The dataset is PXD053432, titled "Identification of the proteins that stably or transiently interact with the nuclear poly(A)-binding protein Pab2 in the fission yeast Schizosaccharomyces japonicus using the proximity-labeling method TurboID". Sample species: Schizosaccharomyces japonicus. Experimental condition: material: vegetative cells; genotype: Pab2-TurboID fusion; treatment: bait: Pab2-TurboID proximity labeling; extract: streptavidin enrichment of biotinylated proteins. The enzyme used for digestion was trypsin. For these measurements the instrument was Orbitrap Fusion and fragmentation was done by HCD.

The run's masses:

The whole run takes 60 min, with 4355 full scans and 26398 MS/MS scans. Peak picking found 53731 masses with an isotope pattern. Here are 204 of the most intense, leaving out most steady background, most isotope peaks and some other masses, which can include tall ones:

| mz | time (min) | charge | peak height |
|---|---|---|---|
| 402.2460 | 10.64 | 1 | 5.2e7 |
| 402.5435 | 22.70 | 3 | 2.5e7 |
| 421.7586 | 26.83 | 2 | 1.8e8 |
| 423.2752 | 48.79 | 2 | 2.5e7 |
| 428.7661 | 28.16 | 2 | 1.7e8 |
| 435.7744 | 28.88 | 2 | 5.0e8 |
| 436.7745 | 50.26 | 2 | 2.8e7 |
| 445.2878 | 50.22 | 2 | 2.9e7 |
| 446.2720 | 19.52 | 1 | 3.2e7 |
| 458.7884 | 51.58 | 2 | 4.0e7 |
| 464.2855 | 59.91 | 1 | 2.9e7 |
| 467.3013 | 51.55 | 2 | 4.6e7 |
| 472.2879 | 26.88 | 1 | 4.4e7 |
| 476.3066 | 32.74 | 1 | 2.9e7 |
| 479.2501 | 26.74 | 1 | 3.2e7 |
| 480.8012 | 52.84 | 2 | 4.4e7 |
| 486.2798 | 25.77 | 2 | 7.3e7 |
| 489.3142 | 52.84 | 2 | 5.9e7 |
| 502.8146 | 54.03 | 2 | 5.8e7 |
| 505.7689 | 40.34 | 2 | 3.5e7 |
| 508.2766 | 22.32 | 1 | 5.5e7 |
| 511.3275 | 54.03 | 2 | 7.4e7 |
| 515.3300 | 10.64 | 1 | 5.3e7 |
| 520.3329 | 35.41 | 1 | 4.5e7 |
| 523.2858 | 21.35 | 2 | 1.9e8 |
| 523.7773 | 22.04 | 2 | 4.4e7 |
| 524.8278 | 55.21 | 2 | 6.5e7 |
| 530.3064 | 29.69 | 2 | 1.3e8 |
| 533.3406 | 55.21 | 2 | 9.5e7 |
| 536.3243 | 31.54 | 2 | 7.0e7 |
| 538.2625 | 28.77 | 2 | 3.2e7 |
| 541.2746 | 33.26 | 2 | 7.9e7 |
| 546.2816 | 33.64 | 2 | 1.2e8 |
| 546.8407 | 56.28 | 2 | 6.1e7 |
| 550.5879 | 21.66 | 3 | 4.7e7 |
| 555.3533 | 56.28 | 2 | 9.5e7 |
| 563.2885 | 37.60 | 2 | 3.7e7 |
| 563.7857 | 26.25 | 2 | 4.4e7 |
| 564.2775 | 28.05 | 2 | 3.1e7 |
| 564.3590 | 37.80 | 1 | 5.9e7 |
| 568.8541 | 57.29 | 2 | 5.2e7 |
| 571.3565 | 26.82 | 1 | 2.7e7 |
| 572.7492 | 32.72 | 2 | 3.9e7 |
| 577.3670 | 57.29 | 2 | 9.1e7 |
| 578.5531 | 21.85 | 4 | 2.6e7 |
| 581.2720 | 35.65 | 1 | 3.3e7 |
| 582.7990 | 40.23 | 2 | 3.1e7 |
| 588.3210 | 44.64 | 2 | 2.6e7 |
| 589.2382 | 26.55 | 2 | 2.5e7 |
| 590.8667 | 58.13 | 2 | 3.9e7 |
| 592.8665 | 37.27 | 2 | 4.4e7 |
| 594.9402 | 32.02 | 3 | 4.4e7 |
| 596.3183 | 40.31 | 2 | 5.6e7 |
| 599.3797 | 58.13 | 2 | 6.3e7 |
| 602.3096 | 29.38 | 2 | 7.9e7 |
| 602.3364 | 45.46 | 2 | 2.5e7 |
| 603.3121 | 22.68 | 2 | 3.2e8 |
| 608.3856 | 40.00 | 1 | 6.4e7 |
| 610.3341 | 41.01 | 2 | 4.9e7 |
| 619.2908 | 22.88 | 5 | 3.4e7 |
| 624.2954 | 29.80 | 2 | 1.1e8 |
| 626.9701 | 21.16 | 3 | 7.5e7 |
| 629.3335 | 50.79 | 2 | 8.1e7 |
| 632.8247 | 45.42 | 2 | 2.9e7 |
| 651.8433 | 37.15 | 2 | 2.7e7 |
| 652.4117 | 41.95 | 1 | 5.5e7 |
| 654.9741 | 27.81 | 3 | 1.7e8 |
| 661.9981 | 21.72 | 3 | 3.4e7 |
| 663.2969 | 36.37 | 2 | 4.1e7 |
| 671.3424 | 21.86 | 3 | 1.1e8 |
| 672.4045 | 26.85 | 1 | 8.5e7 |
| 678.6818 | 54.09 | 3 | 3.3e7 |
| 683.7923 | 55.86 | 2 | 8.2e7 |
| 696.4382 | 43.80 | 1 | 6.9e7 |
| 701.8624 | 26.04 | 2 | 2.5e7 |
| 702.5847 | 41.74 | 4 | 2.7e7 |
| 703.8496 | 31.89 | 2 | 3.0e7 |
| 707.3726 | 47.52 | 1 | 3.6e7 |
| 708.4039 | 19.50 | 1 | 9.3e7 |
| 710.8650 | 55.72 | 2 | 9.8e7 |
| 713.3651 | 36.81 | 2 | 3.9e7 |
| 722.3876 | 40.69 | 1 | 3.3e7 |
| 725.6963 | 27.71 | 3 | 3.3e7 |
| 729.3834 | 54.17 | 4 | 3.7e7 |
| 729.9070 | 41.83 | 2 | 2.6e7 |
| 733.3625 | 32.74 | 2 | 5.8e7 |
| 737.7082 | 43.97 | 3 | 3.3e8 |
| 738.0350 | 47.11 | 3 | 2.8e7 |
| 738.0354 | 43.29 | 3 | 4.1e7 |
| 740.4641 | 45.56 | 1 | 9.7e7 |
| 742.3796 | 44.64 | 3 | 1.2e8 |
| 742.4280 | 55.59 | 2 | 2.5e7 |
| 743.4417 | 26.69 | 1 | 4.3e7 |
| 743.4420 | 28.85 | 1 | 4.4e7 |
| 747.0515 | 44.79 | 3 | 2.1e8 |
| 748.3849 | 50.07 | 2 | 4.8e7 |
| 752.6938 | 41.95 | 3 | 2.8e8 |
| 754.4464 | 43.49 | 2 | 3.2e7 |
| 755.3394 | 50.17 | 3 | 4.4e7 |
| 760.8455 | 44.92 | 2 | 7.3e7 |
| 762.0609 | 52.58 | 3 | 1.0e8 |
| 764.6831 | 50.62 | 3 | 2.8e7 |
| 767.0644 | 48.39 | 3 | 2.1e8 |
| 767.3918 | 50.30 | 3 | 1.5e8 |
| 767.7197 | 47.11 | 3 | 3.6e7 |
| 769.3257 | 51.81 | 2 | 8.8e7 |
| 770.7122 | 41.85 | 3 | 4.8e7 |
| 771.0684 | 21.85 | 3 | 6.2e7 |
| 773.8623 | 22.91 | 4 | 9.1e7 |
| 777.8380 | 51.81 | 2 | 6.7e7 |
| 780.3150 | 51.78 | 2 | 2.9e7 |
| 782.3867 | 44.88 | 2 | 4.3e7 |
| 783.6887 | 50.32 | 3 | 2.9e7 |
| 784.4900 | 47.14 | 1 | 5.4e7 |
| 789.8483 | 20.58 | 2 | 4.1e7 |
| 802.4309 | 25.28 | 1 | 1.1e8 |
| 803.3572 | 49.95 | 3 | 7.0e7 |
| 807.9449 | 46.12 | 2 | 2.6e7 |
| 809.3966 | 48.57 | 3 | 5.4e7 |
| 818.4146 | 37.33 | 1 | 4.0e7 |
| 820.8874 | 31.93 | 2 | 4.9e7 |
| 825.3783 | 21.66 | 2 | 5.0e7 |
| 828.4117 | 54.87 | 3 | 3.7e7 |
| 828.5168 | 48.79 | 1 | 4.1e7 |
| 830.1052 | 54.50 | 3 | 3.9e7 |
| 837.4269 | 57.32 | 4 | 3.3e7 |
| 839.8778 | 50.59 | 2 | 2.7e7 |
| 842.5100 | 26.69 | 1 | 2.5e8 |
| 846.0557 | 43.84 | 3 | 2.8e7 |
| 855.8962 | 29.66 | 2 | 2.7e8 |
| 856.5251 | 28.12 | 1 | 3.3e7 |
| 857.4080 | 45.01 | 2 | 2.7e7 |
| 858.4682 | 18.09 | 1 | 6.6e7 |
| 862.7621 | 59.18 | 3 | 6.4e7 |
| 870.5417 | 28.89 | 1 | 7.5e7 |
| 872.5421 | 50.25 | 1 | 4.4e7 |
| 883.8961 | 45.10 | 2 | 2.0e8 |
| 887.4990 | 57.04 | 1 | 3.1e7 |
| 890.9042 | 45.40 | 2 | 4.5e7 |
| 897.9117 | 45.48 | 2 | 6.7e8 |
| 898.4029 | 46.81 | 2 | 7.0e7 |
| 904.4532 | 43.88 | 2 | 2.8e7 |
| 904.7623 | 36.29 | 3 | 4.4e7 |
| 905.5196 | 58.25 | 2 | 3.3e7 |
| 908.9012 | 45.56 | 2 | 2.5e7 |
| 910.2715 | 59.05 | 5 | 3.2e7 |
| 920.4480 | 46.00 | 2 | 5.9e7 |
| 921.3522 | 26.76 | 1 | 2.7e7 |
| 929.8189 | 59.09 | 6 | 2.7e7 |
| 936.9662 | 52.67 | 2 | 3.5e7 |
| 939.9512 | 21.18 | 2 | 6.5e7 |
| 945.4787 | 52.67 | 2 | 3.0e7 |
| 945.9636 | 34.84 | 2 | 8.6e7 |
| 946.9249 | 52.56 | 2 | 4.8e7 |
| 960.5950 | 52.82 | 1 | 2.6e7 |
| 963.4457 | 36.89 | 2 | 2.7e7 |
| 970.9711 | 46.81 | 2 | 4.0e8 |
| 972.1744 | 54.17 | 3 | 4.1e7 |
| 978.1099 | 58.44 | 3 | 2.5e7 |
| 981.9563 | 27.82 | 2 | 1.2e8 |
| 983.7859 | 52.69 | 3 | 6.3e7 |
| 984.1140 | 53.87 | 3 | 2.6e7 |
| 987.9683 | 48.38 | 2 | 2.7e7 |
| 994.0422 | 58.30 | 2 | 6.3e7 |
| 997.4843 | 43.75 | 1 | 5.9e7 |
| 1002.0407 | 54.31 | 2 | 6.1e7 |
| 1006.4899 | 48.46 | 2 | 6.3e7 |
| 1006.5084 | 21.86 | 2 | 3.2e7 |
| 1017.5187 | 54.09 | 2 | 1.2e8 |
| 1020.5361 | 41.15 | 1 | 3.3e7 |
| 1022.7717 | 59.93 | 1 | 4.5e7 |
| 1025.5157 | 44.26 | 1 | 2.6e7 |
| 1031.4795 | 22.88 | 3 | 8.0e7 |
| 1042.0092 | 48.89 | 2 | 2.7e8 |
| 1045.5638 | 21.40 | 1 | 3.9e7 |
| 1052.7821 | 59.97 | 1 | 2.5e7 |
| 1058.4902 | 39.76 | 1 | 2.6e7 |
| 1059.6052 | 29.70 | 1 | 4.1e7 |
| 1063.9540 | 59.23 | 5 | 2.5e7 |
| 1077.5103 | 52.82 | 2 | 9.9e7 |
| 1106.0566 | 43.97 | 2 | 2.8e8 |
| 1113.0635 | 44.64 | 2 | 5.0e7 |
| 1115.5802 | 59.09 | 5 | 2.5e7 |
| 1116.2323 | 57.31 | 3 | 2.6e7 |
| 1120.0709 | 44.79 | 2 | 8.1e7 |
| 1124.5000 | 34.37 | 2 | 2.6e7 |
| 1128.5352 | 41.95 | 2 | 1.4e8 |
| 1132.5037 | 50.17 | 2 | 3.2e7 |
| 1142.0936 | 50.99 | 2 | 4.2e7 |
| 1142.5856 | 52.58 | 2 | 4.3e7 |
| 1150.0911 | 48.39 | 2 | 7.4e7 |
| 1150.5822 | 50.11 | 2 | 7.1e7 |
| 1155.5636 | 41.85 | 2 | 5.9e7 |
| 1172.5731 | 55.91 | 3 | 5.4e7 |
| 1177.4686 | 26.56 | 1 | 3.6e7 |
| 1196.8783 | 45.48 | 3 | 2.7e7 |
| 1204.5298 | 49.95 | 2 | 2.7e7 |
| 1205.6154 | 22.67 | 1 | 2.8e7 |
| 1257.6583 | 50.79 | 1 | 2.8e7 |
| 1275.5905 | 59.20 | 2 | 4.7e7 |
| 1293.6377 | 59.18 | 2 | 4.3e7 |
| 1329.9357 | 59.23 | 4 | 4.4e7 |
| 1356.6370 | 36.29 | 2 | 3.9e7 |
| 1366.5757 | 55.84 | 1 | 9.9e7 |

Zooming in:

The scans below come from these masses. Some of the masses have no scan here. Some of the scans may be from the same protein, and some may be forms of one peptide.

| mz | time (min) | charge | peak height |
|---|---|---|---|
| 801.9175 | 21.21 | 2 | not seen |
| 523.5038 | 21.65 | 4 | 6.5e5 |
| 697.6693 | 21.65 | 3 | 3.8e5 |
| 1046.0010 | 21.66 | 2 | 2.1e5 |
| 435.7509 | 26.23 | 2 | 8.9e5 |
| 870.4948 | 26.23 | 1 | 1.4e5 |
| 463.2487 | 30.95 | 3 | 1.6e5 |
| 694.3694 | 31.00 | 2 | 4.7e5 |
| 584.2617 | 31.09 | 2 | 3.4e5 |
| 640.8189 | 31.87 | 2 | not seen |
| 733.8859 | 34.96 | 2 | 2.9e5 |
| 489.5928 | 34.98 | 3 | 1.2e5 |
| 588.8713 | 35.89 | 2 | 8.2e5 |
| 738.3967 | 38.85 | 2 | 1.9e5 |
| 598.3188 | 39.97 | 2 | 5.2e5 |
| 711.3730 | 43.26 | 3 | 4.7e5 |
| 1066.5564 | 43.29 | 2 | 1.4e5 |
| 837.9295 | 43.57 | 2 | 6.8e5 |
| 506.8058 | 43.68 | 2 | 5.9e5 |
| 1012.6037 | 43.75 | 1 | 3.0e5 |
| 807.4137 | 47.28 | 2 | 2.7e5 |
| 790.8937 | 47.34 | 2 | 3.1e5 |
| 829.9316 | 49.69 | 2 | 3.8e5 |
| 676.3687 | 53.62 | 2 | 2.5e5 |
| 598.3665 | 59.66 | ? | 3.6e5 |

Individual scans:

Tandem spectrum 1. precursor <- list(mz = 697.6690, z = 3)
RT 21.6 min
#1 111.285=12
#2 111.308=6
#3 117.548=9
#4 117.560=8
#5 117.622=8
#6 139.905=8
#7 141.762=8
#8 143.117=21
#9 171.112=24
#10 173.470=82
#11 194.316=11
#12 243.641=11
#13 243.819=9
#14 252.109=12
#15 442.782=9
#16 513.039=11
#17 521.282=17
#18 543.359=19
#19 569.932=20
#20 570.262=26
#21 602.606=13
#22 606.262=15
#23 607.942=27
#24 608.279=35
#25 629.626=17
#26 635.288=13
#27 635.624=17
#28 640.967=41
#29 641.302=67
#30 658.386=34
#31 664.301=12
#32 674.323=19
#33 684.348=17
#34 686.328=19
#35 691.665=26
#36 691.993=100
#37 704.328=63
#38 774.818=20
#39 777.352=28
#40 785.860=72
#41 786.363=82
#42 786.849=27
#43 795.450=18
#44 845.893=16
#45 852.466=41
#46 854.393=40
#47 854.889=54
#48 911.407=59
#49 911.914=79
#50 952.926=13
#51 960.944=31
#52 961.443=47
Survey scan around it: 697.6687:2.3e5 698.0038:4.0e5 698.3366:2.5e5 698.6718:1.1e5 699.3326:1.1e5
Fragment ions: 691.99: precursor-17(3+) | 786.36: y14(2+)+i | 911.91: y16(2+)+i | 785.86: y14(2+) | 641.30: y17(3+)+i | 704.33: y13(2+) | 911.41: y16(2+) | 854.89: y15(2+)+i | 961.44: y17(2+)+i | 640.97: y17(3+) | 852.47: y8 | 854.39: y15(2+) | 608.28: y16(3+)+i | 658.39: y6 | 960.94: y17(2+) | 777.35: y14-17(2+) | 607.94: y16(3+) | 691.67: precursor-18(3+) | 171.11: b2 | 143.12: a2 | 774.82: b14(2+) | 543.36: y5 | 795.45: y7 | 684.35: b6 | 521.28: b5 | 252.11: internal NH
Putative IDs:
1) AVVNHYGC(cam)NSHGHDVVLGR [99%]

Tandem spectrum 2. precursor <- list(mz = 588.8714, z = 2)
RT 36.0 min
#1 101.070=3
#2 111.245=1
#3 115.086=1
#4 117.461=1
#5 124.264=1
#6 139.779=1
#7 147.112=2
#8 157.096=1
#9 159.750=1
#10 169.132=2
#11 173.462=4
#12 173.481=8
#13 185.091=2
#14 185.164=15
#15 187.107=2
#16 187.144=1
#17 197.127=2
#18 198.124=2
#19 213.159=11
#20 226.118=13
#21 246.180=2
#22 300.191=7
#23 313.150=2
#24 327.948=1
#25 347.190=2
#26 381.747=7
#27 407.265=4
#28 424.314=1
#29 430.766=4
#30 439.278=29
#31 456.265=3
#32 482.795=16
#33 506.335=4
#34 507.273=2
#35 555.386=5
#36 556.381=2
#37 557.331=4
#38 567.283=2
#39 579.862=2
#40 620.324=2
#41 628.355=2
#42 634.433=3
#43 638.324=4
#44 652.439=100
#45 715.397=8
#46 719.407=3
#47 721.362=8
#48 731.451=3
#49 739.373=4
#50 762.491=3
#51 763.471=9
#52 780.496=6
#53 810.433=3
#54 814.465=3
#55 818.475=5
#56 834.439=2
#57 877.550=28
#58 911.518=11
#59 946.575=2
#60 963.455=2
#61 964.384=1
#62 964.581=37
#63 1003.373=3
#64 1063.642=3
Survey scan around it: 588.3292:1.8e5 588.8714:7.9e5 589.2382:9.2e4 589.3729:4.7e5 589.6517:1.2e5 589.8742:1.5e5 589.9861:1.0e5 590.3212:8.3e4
Fragment ions: 652.44: y6 | 964.58: y9 | 439.28: y8(2+) | 877.55: y8 | 482.80: y9(2+) | 185.16: a2 | 226.12: internal PQ | 213.16: b2 | 763.47: y7-17 | 300.19: b3 | 780.50: y7 | 555.39: y5 | 506.34: internal PPIVV | 430.77: y8-17(2+) | 407.27: internal PPIV | 101.07: imm(Q) | 719.41: b7 | 1063.64: y10 | 147.11: y1 | 313.15: internal SPQ | 246.18: y2 | 185.09: internal SP | 198.12: internal PQ-28 | 579.86: precursor-18(2+) | 946.58: y9-18 | 187.11: internal VS | 157.10: internal SP-28
Putative IDs:
1) LVSPQPPIVVK [99%]
Probably mixed in: GHLSTAATIPVSAPLAEK, charge 3, m/z 588.33; its peaks: 347.19: y3 | 557.33: y5 | 567.28: b6 | 638.32: b7 | 715.40: y7 | 739.37: b8 | 814.47: y8 | 911.52: y9

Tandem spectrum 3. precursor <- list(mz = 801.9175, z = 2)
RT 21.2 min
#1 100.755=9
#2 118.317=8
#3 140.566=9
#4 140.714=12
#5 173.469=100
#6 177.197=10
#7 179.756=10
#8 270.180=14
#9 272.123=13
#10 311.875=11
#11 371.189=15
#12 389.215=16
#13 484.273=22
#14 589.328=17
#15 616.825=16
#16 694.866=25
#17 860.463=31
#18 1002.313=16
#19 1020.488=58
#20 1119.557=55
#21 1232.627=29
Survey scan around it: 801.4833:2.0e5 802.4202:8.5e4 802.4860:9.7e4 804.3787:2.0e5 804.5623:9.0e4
Fragment ions: 1020.49: y9 | 1119.56: y10 | 860.46: y8 | 1232.63: y11 | 694.87: y13(2+) | 484.27: b5 | 616.83: y11(2+) | 371.19: b4 | 270.18: internal GVI | 272.12: b3
Putative IDs:
1) VDGVIVC(cam)NSTGTRPK [90%]

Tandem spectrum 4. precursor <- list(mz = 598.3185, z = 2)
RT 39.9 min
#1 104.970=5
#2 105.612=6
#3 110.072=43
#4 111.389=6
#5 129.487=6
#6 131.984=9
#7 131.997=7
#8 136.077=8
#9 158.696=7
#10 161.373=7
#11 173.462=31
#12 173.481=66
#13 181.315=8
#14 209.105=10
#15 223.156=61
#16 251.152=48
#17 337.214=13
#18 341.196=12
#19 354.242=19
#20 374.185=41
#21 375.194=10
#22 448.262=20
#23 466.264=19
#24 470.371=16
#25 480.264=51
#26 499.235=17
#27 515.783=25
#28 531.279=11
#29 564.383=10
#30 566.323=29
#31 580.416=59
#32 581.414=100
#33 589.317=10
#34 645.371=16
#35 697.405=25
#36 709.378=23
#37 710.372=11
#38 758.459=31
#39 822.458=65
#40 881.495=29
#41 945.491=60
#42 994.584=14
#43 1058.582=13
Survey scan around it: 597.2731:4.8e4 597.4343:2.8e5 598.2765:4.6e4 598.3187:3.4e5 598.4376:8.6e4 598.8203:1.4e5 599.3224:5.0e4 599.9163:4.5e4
Fragment ions: 822.46: b7 | 223.16: a2 | 945.49: y8 | 480.26: b8(2+) | 251.15: b2 | 110.07: imm(H) | 374.19: y3 | 758.46: b7-64 | 566.32: precursor-64(2+) | 881.50: y8-64 | 515.78: b9(2+) | 697.41: y6 | 709.38: b6 | 499.24: b4 | 645.37: b6-64 | 994.58: y9-64 | 1058.58: y9 | 209.11: internal HA | 589.32: precursor-18(2+)
Putative IDs:
1) HITM(ox)PLLHAF [99%]

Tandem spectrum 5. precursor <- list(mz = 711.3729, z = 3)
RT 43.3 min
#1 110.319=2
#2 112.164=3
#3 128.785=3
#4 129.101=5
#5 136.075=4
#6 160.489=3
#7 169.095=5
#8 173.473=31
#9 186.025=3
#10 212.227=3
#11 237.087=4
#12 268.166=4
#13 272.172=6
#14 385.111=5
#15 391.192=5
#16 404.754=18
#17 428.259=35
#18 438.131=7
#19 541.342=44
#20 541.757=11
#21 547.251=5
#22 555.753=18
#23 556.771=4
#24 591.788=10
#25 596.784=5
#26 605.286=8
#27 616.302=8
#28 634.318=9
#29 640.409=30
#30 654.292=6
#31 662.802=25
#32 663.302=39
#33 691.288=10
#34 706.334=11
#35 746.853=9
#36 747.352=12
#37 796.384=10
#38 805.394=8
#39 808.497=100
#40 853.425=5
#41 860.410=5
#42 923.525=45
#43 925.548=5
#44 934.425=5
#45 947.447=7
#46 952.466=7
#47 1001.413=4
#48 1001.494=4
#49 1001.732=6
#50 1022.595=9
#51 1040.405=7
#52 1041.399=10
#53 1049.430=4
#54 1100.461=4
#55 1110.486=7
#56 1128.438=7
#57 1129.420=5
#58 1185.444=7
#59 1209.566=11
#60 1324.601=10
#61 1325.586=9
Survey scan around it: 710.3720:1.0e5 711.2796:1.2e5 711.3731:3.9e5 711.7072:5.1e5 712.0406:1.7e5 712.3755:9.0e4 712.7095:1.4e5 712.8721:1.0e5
Fragment ions: 808.50: y8 | 923.53: y9 | 541.34: y5 | 663.30: b11(2+)+i | 428.26: y4 | 640.41: y6 | 662.80: b11(2+) | 555.75: b9(2+) | 404.75: y8(2+) | 747.35: b13(2+)+i | 1209.57: b10 | 1324.60: b11 | 796.38: b14(2+) | 691.29: internal PESYVD | 634.32: b5 | 1022.60: y10 | 746.85: b13(2+) | 605.29: b10(2+) | 616.30: b5-18 | 947.45: b8 | 1110.49: b9 | 272.17: y2 | 654.29: b11-17(2+) | 596.78: b10-17(2+) | 860.41: b7 | 547.25: b9-17(2+) | 391.19: b3 | 169.10: internal PA | 268.17: internal PAV | 136.08: imm(Y)
Putative IDs:
1) KFDKDPESYVDPAVLGVPR [99%]

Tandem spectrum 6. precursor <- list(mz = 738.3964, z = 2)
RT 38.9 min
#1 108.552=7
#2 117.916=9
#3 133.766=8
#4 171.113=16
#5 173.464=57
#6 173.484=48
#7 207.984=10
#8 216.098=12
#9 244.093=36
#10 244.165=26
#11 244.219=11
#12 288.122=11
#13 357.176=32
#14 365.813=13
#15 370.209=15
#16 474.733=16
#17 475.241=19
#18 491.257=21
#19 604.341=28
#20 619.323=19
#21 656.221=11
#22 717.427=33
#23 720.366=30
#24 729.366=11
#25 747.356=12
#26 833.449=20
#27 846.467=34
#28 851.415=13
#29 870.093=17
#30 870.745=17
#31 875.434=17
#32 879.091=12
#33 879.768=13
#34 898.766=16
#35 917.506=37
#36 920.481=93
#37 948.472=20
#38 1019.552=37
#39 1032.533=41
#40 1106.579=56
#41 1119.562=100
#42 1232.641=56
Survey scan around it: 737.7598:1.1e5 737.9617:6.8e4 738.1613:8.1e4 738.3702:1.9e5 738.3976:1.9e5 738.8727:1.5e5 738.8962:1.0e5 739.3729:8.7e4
Fragment ions: 920.48: y8 | 1106.58: y10 | 1232.64: b12 | 1019.55: y9 | 720.37: y6 | 244.17: y2 | 833.45: y7 | 619.32: y5 | 171.11: b2 | 370.21: b4
Putative IDs:
1) LGAQSVSLTNNFPK [99%]

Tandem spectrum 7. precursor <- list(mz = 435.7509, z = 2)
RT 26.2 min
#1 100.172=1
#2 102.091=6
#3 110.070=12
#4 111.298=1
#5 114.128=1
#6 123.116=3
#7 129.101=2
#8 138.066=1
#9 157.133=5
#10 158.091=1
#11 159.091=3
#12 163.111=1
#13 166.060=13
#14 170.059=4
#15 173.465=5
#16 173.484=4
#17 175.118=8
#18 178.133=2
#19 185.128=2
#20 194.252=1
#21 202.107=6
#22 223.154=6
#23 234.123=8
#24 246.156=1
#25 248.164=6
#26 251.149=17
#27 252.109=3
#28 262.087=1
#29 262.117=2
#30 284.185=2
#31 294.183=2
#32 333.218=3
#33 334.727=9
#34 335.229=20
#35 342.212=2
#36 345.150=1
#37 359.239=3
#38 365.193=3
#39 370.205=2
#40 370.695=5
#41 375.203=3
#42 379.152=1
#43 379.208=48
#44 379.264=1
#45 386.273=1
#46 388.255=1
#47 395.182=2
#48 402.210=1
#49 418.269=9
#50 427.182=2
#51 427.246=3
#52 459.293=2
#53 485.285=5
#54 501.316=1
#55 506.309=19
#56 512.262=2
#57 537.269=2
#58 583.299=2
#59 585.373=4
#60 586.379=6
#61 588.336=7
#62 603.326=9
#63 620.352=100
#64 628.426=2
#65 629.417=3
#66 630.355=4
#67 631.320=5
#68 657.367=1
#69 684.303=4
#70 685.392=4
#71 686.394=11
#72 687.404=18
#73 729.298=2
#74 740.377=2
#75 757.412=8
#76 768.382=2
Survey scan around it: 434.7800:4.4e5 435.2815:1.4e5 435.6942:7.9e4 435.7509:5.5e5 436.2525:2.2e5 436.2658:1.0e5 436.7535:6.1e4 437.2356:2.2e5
Fragment ions: 620.35: y5 | 379.21: y6(2+) | 506.31: y4 | 251.15: b2 | 110.07: imm(H) | 603.33: y5-17 | 175.12: y1 | 234.12: internal NF-28 | 757.41: y6 | 223.15: a2 | 370.70: y6-17(2+) | 157.13: internal LA-28 | 252.11: internal HN | 365.19: b3 | 359.24: y3 | 375.20: internal NFL | 262.12: internal NF | 185.13: internal LA | 342.21: y3-17 | 740.38: y6-17 | 512.26: b4 | 246.16: y2 | 158.09: y1-17
Putative IDs:
1) IHNFLAR [99%]

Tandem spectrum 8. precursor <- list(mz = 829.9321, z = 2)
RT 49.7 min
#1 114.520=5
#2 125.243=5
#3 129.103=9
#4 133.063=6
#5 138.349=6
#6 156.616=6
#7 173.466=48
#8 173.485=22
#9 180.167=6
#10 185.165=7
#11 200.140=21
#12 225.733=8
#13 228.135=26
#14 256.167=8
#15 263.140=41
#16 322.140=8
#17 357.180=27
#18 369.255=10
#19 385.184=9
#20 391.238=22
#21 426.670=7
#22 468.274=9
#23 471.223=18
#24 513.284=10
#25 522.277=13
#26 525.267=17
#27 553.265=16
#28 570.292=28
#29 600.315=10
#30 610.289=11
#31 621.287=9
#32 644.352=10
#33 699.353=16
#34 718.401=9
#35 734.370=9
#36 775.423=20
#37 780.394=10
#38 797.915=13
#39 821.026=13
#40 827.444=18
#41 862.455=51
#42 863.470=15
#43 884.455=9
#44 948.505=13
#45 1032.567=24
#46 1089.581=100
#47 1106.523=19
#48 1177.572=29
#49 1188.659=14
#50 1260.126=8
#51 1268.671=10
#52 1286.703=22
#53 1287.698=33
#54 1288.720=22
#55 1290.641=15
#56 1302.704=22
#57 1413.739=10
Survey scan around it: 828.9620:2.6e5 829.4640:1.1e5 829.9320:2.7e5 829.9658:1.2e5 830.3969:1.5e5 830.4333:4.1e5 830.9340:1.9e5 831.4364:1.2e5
Fragment ions: 1089.58: y11 | 862.46: y8 | 263.14: y2 | 570.29: b5 | 357.18: b3 | 228.14: b2 | 1032.57: y10 | 1302.70: y13 | 391.24: y3 | 200.14: a2 | 775.42: y7 | 471.22: b4 | 553.27: b5-17 | 1188.66: y12 | 522.28: y4 | 610.29: b6-17 | 1413.74: y14-18 | 780.39: b8-17 | 718.40: y6 | 884.46: b9
Putative IDs:
1) NLENVGGISGPVMKPF [99%]

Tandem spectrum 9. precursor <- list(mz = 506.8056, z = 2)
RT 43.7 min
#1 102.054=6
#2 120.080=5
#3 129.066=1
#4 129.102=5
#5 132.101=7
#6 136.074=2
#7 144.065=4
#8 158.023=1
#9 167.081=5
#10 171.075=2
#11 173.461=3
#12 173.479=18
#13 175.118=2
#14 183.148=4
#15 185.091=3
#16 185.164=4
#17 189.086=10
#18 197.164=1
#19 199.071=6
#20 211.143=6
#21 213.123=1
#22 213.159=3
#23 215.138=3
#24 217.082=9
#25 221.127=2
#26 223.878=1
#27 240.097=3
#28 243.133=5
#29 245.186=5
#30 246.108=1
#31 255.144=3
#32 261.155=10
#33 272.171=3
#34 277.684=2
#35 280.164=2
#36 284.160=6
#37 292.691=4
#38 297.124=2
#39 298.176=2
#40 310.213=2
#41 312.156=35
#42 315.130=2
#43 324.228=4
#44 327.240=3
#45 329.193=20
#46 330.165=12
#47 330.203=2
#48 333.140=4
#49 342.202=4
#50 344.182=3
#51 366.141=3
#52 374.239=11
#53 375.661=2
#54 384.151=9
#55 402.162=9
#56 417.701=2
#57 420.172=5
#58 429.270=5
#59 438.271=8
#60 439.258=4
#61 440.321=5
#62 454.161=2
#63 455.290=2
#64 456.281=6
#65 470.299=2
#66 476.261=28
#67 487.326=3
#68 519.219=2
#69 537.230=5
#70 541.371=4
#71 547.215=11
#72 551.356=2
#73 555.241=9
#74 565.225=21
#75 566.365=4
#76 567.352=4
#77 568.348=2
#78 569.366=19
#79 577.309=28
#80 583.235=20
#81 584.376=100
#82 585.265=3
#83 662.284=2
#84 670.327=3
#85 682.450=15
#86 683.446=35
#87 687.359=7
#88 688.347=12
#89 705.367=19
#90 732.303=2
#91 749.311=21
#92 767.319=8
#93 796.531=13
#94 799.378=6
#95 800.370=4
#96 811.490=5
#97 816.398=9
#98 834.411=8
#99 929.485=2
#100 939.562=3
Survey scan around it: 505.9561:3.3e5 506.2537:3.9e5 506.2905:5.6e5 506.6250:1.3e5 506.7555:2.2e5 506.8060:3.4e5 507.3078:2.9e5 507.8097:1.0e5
Fragment ions: 584.38: y5 | 312.16: b3-18 | 683.45: y6 | 796.53: y7 | 330.17: b3 | 374.24: y3 | 189.09: a2 | 261.16: y2 | 217.08: b2 | 438.27: internal PLLN | 199.07: b2-18 | 129.10: y1-18 | 567.35: y5-17 | 292.69: y5(2+) | 324.23: internal PLL | 487.33: y4 | 310.21: internal LVP | 470.30: y4-17
Putative IDs:
1) DTLVPLLNK [99%]
Probably mixed in: KVVLEIEQTFGPR, charge 3, m/z 505.96; its peaks: 175.12: y1 | 272.17: y2 | 327.24: b3 | 329.19: y3 | 440.32: b4 | 476.26: y4 | 569.37: b5 | 577.31: y5 | 682.45: b6 | 705.37: y6 | 811.49: b7 | 834.41: y7

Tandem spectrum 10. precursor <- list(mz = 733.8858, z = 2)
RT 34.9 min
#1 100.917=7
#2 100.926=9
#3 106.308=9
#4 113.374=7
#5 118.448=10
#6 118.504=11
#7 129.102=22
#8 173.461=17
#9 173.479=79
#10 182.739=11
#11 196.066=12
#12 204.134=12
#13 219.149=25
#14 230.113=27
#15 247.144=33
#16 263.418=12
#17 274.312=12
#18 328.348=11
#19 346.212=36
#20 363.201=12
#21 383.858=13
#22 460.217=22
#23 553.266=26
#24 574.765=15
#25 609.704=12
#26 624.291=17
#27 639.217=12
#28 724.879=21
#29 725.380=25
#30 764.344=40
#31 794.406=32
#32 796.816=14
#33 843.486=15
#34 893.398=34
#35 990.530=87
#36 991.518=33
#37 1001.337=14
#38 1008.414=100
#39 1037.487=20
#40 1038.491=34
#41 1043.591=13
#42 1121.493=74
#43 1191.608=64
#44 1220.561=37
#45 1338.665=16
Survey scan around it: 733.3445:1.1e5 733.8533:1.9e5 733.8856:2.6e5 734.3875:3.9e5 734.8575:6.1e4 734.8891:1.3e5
Fragment ions: 990.53: y10 | 1191.61: y12 | 794.41: y8 | 553.27: y5 | 725.38: precursor-17(2+) | 460.22: b4-17 | 129.10: y1-18 | 724.88: precursor-18(2+) | 624.29: y6 | 1338.67: y13 | 843.49: b8 | 363.20: b3
Putative IDs:
1) KFSNPVGLAAGYDK [99%]

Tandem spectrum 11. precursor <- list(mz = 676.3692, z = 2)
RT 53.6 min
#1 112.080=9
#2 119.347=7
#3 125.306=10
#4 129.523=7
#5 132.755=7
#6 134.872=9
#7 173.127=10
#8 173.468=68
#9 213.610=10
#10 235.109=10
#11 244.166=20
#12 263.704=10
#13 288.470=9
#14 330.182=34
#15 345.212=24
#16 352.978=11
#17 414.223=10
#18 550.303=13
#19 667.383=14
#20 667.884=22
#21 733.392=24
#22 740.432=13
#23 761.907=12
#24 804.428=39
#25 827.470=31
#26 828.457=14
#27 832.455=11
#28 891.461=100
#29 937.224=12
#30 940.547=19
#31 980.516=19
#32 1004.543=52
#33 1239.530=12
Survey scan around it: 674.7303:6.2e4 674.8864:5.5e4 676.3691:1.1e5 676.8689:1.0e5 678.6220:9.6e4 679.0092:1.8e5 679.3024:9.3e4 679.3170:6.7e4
Fragment ions: 891.46: y9 | 1004.54: y10 | 804.43: y8 | 330.18: b3-18 | 733.39: y7 | 345.21: y3 | 244.17: y2 | 940.55: y10-64 | 740.43: y8-64 | 235.11: b2
Putative IDs:
1) FSILSAAM(ox)GLTPK [99%]

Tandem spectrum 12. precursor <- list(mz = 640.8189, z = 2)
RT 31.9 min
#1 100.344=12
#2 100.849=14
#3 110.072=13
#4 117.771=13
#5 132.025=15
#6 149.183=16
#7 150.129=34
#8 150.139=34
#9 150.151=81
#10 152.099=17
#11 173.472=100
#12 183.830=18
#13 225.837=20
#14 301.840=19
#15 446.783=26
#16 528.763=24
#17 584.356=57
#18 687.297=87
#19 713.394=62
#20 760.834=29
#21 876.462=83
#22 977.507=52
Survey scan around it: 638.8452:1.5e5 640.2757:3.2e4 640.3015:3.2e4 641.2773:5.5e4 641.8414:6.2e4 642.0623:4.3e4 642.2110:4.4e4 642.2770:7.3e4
Fragment ions: 876.46: y8 | 713.39: y7 | 584.36: y6 | 977.51: y9
Putative IDs:
1) TAMTYEGPAAIR [90%]

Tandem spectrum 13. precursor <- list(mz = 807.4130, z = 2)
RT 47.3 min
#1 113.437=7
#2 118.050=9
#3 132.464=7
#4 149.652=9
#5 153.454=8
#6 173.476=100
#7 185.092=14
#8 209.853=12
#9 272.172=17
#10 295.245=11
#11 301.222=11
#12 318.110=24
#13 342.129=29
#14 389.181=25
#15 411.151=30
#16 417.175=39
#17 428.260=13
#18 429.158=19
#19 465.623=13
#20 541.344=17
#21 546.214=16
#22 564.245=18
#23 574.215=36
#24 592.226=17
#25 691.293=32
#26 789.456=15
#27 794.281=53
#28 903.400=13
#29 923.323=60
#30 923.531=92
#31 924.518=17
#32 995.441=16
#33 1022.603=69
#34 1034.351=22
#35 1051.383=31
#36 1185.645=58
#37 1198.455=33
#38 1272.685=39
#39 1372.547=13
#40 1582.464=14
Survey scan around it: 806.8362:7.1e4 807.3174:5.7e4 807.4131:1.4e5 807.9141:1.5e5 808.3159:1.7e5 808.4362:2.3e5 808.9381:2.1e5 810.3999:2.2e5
Compared with scan 5, this peptide measures about 518.29 Da lighter. Recurring here: that scan's y2, y4, y5, y9 and y10. Shifted by that mass: scan 5's b7 to 342.13 (b3 here), b8 to 429.16 (b4 here), b10 to 691.29 (b6 here).
Fragment ions: 923.53: y9 | 1022.60: y10 | 1185.65: y11 | 1272.69: y12 | 574.22: b5-18 | 691.29: b6 | 411.15: b4-18 | 342.13: b3 | 429.16: b4 | 541.34: y5 | 272.17: y2 | 592.23: b5 | 185.09: a2 | 428.26: y4
Putative IDs:
1) DPESYVDPAVLGVPR [99%]

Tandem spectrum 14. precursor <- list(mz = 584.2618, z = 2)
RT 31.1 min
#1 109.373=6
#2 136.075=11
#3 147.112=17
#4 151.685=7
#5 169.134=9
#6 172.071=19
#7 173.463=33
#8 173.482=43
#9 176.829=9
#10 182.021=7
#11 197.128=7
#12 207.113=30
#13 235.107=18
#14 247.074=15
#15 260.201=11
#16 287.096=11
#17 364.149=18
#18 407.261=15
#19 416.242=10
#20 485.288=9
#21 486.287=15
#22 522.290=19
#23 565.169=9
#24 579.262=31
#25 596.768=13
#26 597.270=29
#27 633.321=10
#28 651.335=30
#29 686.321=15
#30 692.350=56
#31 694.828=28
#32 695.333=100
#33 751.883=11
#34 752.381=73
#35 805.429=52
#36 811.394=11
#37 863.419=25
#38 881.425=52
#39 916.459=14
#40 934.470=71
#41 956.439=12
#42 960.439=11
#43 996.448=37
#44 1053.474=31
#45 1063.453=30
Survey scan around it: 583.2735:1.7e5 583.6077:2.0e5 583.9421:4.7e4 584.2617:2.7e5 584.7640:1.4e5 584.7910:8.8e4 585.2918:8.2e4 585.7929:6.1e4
Fragment ions: 752.38: y6 | 881.43: y7 | 996.45: y8 | 1053.47: y9 | 651.34: y5 | 863.42: y7-18 | 172.07: b2 | 522.29: y4 | 147.11: y1 | 407.26: y3 | 260.20: y2 | 287.10: b3 | 633.32: y5-18
Putative IDs:
1) NGDETEDFLK [99%]
Probably mixed in: AYEILSDETK, charge 2, m/z 584.79; its peaks: 235.11: b2 | 364.15: b3 | 579.26: y5 | 692.35: y6 | 805.43: y7 | 934.47: y8

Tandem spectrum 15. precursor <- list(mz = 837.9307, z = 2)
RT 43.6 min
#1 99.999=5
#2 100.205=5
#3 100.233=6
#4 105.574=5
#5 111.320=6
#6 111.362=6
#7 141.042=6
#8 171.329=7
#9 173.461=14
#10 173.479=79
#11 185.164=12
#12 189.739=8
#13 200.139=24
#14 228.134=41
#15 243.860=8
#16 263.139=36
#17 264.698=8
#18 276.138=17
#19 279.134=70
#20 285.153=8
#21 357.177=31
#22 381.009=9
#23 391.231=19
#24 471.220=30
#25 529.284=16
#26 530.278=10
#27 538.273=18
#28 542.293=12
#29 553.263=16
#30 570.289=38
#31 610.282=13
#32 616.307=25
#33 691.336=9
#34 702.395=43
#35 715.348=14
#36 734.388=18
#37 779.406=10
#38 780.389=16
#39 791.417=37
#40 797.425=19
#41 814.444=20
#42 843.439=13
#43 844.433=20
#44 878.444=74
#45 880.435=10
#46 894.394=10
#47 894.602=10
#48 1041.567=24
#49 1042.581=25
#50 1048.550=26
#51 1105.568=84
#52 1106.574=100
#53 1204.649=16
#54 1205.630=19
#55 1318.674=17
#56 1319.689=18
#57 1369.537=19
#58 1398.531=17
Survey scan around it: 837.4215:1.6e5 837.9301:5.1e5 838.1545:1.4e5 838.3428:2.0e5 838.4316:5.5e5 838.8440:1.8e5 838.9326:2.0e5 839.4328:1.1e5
Compared with scan 8, this peptide measures about 16.00 Da heavier. Recurring here: that scan's b2, b3, b4, b5, y2 and y3. Moved by the same mass: that scan's y4 to 538.27, y6 to 734.39, y7 to 791.42, y8 to 878.44, y10 to 1048.55.
Fragment ions: 1106.57: y11+i | 1105.57: y11 | 878.44: y8 | 228.13: b2 | 570.29: b5 | 791.42: y7 | 263.14: y2 | 357.18: b3 | 471.22: b4 | 1048.55: y10 | 1041.57: y11-64 | 200.14: a2 | 814.44: y8-64 | 391.23: y3 | 797.43: b8 | 538.27: y4 | 734.39: y6 | 1318.67: y13 | 276.14: internal M(ox)K | 553.26: b5-17 | 1204.65: y12 | 780.39: b8-17 | 715.35: y14-18(2+) | 610.28: b6-17 | 542.29: a5 | 779.41: b8-18
Putative IDs:
1) NLENVGGISGPVM(ox)KPF [99%]

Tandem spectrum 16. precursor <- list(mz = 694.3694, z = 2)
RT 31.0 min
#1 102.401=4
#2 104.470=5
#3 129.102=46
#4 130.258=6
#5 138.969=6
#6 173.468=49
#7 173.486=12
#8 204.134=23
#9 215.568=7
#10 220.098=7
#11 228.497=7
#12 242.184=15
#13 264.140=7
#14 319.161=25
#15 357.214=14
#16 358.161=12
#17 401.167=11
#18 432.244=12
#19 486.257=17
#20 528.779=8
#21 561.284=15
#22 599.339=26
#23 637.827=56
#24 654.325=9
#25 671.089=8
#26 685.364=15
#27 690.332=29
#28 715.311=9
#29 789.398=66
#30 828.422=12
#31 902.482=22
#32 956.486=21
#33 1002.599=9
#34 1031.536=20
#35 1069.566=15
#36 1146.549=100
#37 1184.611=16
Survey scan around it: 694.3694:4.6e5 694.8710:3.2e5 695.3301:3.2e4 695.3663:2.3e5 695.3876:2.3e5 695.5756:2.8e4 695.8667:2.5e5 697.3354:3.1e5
Fragment ions: 1146.55: y10 | 789.40: y7 | 637.83: y11(2+) | 129.10: y1-18 | 690.33: y6 | 599.34: b5 | 319.16: y3 | 204.13: y2 | 902.48: y8 | 956.49: b8 | 1031.54: y9 | 486.26: b4 | 1184.61: b10 | 561.28: y5 | 1069.57: b9 | 242.18: b2 | 685.36: precursor-18(2+) | 357.21: b3 | 432.24: y4 | 358.16: internal DEI
Putative IDs:
1) IKDEIVEELN(deam)GK [99%]

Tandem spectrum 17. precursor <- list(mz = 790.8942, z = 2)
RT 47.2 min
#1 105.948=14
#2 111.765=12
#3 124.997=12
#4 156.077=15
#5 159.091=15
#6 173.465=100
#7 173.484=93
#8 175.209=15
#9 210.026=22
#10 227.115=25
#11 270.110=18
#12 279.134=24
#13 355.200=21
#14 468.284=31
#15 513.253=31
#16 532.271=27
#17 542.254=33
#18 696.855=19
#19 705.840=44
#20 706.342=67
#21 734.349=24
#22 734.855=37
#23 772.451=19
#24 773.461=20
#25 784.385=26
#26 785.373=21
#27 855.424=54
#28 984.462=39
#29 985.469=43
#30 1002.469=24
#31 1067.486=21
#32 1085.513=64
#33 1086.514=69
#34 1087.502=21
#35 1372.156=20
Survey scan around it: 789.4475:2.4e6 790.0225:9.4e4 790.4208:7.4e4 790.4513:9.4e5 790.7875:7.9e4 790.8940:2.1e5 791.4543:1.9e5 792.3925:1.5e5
Fragment ions: 1086.51: y10+i | 706.34: y13(2+)+i | 1085.51: y10 | 855.42: y8 | 705.84: y13(2+) | 985.47: y9+i | 984.46: y9 | 734.86: y14(2+)+i | 542.25: y5 | 784.39: y7 | 227.12: y2 | 734.35: y14(2+) | 1067.49: y10-18 | 270.11: internal GPD | 156.08: y1
Putative IDs:
1) IGPDLTEAEISDIAH [99%]

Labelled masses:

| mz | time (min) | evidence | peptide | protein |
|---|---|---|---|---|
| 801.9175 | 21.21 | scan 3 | VDGVIVC(cam)NSTGTRPK | ura3 |
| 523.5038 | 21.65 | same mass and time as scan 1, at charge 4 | AVVNHYGC(cam)NSHGHDVVLGR | ura3 |
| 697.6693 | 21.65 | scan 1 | AVVNHYGC(cam)NSHGHDVVLGR | ura3 |
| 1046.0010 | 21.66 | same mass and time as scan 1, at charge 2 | AVVNHYGC(cam)NSHGHDVVLGR | ura3 |
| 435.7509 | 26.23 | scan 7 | IHNFLAR | ura3 |
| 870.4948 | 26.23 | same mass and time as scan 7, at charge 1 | IHNFLAR | ura3 |
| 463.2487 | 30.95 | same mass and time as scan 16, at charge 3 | IKDEIVEELN(deam)GK | ura3 |
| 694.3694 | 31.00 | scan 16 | IKDEIVEELN(deam)GK | ura3 |
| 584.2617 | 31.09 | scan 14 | NGDETEDFLK | ura3 |
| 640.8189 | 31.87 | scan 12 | TAMTYEGPAAIR | ura3 |
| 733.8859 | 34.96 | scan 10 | KFSNPVGLAAGYDK | ura3 |
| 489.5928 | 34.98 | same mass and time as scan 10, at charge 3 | KFSNPVGLAAGYDK | ura3 |
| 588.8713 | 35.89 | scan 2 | LVSPQPPIVVK | ura3 |
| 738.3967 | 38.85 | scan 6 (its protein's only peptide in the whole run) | LGAQSVSLTNNFPK | pup3 (rests on one peptide) |
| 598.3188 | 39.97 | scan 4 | HITM(ox)PLLHAF | ura3 |
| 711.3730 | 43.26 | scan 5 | KFDKDPESYVDPAVLGVPR | ura3 |
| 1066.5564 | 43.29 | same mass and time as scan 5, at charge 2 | KFDKDPESYVDPAVLGVPR | ura3 |
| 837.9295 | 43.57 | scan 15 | NLENVGGISGPVM(ox)KPF | ura3 |
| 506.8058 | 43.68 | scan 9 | DTLVPLLNK | ura3 |
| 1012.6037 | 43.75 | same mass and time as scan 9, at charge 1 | DTLVPLLNK | ura3 |
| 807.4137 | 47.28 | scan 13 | DPESYVDPAVLGVPR | ura3 |
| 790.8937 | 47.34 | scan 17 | IGPDLTEAEISDIAH | ura3 |
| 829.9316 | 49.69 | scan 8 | NLENVGGISGPVMKPF | ura3 |
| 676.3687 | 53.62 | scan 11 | FSILSAAM(ox)GLTPK | ura3 |
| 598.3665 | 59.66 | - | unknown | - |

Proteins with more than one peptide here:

- Scans 1, 2, 3, 4, 5, 7, 8, 9, 10, 11, 12, 13, 14, 15, 16 and 17: 15 peptides of Dihydroorotate dehydrogenase (quinone), mitochondrial (ura3, B6JXQ5). These scans cover residues 64-73, 82-94, 111-124, 166-184, 189-195, 203-221, 238-247, 278-286, 294-319, 326-340, 347-362, 407-418 and 420-431 of its 442 residues.